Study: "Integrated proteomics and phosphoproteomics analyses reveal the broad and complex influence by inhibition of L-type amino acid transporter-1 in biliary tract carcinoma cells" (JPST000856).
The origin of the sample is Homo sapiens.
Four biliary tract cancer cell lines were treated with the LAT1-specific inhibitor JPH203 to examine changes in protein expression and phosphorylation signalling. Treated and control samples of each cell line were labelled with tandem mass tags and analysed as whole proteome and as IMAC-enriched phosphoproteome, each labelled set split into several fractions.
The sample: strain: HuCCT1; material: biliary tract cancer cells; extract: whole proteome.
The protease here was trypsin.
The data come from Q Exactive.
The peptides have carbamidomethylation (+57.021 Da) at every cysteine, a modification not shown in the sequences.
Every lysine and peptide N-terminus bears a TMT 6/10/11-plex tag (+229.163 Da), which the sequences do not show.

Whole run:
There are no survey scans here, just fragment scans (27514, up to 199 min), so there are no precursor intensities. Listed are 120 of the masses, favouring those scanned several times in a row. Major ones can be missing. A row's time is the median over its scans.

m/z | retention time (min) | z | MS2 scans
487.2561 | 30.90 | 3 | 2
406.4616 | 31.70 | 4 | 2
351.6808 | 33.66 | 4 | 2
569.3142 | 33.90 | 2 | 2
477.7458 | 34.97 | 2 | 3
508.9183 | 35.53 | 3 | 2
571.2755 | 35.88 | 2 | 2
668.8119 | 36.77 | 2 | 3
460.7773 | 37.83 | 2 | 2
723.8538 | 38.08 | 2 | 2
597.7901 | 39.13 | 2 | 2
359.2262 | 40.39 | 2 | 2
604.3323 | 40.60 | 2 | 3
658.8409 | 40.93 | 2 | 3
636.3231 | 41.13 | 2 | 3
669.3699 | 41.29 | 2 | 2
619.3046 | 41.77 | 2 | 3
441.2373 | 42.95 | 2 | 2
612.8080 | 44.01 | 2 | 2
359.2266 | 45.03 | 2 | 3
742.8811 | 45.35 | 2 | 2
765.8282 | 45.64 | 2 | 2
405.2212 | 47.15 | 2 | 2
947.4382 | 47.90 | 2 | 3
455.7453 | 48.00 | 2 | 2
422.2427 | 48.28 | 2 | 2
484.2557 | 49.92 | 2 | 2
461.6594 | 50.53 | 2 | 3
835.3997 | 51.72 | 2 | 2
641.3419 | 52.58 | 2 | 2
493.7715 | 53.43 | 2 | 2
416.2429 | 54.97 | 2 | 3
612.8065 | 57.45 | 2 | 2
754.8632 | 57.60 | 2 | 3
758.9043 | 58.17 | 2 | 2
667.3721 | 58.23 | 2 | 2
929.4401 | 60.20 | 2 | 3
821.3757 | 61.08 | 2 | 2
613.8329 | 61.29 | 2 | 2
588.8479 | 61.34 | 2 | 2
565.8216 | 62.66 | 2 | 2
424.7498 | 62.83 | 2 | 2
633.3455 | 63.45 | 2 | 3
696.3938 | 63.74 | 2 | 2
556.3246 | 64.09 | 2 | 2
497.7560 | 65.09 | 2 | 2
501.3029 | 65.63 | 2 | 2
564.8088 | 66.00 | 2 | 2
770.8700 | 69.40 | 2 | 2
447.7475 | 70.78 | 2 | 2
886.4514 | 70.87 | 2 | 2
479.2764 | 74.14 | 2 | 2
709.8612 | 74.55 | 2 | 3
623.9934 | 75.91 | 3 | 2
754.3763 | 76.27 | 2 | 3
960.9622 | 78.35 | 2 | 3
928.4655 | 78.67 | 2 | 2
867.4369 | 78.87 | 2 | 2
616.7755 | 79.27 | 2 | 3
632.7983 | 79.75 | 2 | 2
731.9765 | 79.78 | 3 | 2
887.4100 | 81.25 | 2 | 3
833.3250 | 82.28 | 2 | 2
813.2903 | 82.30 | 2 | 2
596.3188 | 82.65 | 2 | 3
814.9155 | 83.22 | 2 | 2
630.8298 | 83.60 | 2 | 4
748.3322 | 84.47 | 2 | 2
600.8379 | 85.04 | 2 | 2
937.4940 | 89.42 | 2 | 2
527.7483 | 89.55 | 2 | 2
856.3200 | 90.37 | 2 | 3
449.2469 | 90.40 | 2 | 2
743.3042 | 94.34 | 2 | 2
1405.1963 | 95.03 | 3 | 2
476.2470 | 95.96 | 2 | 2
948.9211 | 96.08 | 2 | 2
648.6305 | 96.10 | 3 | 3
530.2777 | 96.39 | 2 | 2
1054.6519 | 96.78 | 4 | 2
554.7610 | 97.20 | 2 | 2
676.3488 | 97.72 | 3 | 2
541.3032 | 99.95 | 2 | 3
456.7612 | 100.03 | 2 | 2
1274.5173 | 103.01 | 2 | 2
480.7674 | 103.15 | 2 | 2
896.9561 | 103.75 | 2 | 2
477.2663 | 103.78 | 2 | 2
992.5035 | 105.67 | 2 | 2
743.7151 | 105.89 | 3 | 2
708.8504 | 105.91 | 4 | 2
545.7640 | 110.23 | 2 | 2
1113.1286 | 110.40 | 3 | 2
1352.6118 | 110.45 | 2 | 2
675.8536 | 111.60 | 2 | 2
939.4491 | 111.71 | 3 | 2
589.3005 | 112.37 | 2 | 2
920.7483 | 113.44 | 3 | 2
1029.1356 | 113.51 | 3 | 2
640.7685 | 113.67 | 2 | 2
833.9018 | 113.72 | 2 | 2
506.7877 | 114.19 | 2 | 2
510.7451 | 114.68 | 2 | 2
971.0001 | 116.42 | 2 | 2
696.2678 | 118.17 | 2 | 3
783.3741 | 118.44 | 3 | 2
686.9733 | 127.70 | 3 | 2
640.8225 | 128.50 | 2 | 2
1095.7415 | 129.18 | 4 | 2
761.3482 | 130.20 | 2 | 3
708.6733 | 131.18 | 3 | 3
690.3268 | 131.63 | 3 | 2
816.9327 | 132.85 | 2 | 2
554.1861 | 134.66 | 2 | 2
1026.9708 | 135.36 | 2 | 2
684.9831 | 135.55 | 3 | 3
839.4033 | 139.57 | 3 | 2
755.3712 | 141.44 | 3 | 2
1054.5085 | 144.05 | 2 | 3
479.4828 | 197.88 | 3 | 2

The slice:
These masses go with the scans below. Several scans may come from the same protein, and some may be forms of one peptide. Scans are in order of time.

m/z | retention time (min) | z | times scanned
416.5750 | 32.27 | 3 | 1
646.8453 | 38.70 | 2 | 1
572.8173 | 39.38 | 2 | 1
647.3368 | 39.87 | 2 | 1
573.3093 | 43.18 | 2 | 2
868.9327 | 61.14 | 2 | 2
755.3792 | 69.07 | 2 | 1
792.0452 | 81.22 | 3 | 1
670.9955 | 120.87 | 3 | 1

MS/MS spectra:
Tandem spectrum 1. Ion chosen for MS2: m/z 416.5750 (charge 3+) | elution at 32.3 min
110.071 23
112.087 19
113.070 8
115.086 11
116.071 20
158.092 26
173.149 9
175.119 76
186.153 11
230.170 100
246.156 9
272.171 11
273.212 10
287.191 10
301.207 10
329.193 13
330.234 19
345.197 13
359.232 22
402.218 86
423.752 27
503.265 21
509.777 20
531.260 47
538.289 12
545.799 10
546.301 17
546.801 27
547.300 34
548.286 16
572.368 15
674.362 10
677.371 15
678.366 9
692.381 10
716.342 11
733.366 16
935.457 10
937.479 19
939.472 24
Candidate: GDEQGKR
Est. probability: 0.98
Protein: Regulator of microtubule dynamics protein 3 (RMDN3, Q96TC7)
Explained peaks:
immonium R-NH3: 112.087
y1-NH3: 158.092
y1: 175.119
tag ion: 230.170
b1: 287.191
y4++: 359.232
b2: 402.218
y5++: 423.752
a3: 503.265
b3: 531.260
y3-NH3: 572.368
b5: 716.342

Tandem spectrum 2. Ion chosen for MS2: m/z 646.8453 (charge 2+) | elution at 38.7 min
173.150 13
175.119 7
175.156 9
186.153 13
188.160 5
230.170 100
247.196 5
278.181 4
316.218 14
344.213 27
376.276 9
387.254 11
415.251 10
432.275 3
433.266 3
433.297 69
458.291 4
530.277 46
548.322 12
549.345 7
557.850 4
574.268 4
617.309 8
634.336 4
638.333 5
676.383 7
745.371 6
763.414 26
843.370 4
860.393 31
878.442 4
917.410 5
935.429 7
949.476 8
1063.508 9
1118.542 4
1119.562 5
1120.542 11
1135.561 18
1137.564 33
Candidate: NADSQN(deam)GK
Est. probability: 0.99
Protein: UDP-N-acetylhexosamine pyrophosphorylase (UAP1, Q16222)
Explained peaks:
tag ion: 230.170
a1: 316.218
b1: 344.213
y1: 376.276
a2: 387.254
b2: 415.251
y2: 433.297
b3: 530.277
y3: 548.322
b4: 617.309
prec-NH3++: 638.333
y4: 676.383
b5: 745.371
y5: 763.414
b6-NH3: 843.370
b6: 860.393
y6: 878.442
b7: 917.410
y7: 949.476

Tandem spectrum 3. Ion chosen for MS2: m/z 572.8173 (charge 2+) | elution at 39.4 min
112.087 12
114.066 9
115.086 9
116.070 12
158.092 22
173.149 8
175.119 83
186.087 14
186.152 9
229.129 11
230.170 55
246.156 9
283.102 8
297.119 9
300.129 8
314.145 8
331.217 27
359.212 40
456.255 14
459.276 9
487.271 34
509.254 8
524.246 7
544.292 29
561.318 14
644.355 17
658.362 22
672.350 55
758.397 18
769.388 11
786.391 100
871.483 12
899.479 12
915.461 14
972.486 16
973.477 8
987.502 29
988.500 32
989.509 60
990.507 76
Candidate: EQGQNLAR
Est. probability: 0.99
Protein: Ras-related protein Rap-1A (RAP1A, P62834) (or a close relative)
Explained peaks:
immonium R-NH3: 112.087
y1-NH3: 158.092
y1: 175.119
internal-QG: 186.087
y2-NH3: 229.129
tag ion: 230.170
y2: 246.156
internal-GQN: 300.129
internal-QGQ: 314.145
a1: 331.217
b1: 359.212
y4-NH3: 456.255
a2: 459.276
b2: 487.271
b3: 544.292
a4: 644.355
y6: 658.362
b4: 672.350
a5: 758.397
y7-NH3: 769.388
b5: 786.391
a6: 871.483
b6: 899.479

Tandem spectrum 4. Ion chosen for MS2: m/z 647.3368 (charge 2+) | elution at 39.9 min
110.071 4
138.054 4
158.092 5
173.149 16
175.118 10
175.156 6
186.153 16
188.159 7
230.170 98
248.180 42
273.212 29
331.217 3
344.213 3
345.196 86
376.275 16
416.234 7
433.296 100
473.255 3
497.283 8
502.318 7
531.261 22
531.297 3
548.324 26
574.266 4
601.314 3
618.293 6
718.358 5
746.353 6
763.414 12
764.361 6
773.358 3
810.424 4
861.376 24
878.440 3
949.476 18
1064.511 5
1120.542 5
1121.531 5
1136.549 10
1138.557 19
Against scan 2, this peptide measures about 0.98 Da heavier. The peaks in common include scan 2's y1, y2, y3, y5, y6 and y7. Shifted by that mass: scan 2's b1 to 345.196, b2 to 416.234, b3 to 531.261, b4 to 618.293, b5 to 746.353.
Candidate: N(deam)ADSQN(deam)GK
Est. probability: 0.99
Protein: UDP-N-acetylhexosamine pyrophosphorylase (UAP1, Q16222)
Explained peaks:
tag ion: 230.170
b1: 345.196
y1: 376.275
b2: 416.234
y2: 433.296
b3: 531.261
y3-NH3: 531.297
y3: 548.324
b4: 618.293
a5: 718.358
b5: 746.353
y5: 763.414
b6: 861.376
y6: 878.440
y7: 949.476

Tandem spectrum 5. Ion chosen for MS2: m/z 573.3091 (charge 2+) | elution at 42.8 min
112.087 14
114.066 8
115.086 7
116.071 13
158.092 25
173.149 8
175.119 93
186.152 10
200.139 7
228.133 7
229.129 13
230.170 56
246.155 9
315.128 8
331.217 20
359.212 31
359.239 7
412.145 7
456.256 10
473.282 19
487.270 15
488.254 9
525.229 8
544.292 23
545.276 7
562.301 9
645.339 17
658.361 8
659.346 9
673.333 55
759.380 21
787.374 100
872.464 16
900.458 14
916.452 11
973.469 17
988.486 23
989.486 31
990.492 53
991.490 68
Against scan 3, this peptide measures about 0.98 Da heavier. The peaks in common include scan 3's b1, b2, b3, y1 and y2. Moved by the same mass: that scan's b4 to 673.333, b5 to 787.374, b6 to 900.458, y6 to 659.346.
Candidate: EQGQ(deam)NLAR
Est. probability: 0.65
Runners-up: EQ(deam)GQNLAR, probability 0.30
Positional isomers that this scan does not fully resolve.
Protein: Ras-related protein Rap-1A (RAP1A, P62834) (or a close relative)
Explained peaks under the best match:
immonium R-NH3: 112.087
y1-NH3: 158.092
y1: 175.119
internal-NL-CO: 200.139
internal-NL: 228.133
y2-NH3: 229.129
tag ion: 230.170
y2: 246.155
internal-QGQ(deam): 315.128
a1: 331.217
b1: 359.212
y3: 359.239
y4-NH3: 456.256
y4: 473.282
b2: 487.270
b3: 544.292
a4: 645.339
y6: 659.346
b4: 673.333
a5: 759.380
b5: 787.374
a6: 872.464
b6: 900.458

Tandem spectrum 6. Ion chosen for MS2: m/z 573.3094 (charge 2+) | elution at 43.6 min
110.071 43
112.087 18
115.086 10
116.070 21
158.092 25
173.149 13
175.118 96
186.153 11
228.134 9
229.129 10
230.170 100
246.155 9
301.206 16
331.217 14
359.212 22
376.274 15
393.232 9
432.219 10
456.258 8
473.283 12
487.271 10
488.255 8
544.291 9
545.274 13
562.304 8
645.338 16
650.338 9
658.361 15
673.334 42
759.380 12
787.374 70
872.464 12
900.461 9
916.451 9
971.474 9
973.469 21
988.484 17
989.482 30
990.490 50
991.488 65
Compared with scan 3, this peptide measures about 0.98 Da heavier. Shared peaks include that scan's b1, y1, y2 and y6. Shifted by that mass: that scan's b2 to 488.255, b3 to 545.274, b4 to 673.334, b5 to 787.374, b6 to 900.461.
Candidate: EQ(deam)GQNLAR
Est. probability: 0.95
Protein: Ras-related protein Rap-1A (RAP1A, P62834) (or a close relative)
Explained peaks:
immonium R-NH3: 112.087
y1-NH3: 158.092
y1: 175.118
y2-NH3: 229.129
tag ion: 230.170
y2: 246.155
a1: 331.217
b1: 359.212
y4-NH3: 456.258
y4: 473.283
b2: 488.255
b3: 545.274
a4: 645.338
y6: 658.361
b4: 673.334
a5: 759.380
b5: 787.374
a6: 872.464
b6: 900.461

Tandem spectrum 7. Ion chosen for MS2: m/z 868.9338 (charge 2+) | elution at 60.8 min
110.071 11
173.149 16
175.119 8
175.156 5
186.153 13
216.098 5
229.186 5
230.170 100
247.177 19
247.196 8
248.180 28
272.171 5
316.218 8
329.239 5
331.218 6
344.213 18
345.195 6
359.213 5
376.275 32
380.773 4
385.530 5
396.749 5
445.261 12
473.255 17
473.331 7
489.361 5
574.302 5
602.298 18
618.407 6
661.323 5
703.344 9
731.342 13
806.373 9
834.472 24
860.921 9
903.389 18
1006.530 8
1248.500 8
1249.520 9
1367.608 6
Candidate: NEEEGN(deam)SEEIK
Est. probability: 0.99
Protein: CAAX prenyl protease 1 homolog (ZMPSTE24, O75844)
Explained peaks:
tag ion: 230.170
a1: 316.218
b1: 344.213
y1: 376.275
a2: 445.261
b2: 473.255
y2: 489.361
a3: 574.302
b3: 602.298
y3: 618.407
a4: 703.344
b4: 731.342
y5: 834.472
b6: 903.389
y7: 1006.530
b9: 1248.500

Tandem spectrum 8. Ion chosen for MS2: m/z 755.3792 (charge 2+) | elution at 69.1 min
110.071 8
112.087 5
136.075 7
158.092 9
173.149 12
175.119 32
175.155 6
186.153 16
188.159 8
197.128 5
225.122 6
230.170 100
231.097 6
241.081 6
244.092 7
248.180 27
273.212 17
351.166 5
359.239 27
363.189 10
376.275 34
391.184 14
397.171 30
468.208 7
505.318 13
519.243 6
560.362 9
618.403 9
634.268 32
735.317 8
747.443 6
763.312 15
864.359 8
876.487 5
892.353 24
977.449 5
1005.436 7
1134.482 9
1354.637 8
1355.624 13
Candidate: CQ(deam)DEELEK
Est. probability: 0.99
Protein: Chromosome-associated kinesin KIF4A (KIF4A, O95239) (or a close relative)
Explained peaks:
tag ion: 230.170
y1: 376.275
y2: 505.318
b2: 519.243
y3: 618.403
b3: 634.268
a4: 735.317
y4: 747.443
b4: 763.312
a5: 864.359
y5: 876.487
b5: 892.353
a6: 977.449
b6: 1005.436
b7: 1134.482

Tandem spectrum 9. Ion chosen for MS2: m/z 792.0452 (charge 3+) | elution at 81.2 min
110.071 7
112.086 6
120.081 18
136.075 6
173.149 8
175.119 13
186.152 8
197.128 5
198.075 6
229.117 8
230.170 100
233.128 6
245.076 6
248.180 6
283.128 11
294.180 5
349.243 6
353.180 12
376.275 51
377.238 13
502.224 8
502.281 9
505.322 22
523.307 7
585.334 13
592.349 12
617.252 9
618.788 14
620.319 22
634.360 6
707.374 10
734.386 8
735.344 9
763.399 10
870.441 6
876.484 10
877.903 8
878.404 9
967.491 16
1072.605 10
Candidate: FQN(deam)DRTEDEQFNDEK
Est. probability: 0.90
Runners-up: FQ(deam)NDRTEDEQFNDEK, probability 0.10
Positional isomers that this scan does not fully resolve.
Protein: Calcium-binding protein 39 (CAB39, Q9Y376)
Explained peaks under the best match:
immonium R-NH3: 112.086
immonium F: 120.081
tag ion: 230.170
a1: 349.243
y1: 376.275
b1: 377.238
internal-DRTE: 502.224
y2: 505.322
b8++: 618.788
b3: 620.319
y4: 734.386
b4: 735.344
b12++: 877.903
b12++ 13C: 878.404

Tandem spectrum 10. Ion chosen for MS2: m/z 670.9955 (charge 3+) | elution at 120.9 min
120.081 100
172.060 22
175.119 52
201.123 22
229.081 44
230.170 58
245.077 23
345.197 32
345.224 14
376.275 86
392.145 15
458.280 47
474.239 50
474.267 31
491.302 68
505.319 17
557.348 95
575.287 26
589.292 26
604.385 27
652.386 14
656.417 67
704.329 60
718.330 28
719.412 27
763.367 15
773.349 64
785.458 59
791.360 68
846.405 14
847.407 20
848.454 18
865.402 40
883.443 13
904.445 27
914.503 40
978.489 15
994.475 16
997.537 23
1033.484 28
Candidate: EDTESLEIFQ(deam)N(deam)EVAR
Est. probability: 0.98
Protein: Endoplasmic reticulum resident protein 44 (ERP44, Q9BS26)
Explained peaks:
immonium F: 120.081
y1: 175.119
internal-SL: 201.123
tag ion: 230.170
internal-Q(deam)N(deam): 245.077
y3: 345.224
internal-FQ(deam)N(deam): 392.145
b2: 474.239
y4: 474.267
b3: 575.287
y5: 589.292
b4: 704.329
y6: 718.330
a5: 763.367
b5-H2O: 773.349
b5: 791.360
y7: 865.402
b6: 904.445
y8: 978.489
b7: 1033.484

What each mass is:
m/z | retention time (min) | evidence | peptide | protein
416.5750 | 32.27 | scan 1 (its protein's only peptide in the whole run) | GDEQGKR | RMDN3 (rests on one peptide)
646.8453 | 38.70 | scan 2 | NADSQN(deam)GK | UAP1
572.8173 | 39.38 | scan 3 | EQGQNLAR | RAP1A (or a close relative)
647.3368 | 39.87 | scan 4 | N(deam)ADSQN(deam)GK | UAP1
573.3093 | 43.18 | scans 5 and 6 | EQ(deam)GQNLAR | RAP1A (or a close relative)
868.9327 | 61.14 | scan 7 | NEEEGN(deam)SEEIK | ZMPSTE24
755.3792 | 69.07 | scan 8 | CQ(deam)DEELEK | KIF4A (or a close relative)
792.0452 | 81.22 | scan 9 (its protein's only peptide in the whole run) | FQN(deam)DRTEDEQFNDEK (site uncertain) | CAB39 (rests on one peptide)
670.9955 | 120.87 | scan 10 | EDTESLEIFQ(deam)N(deam)EVAR | ERP44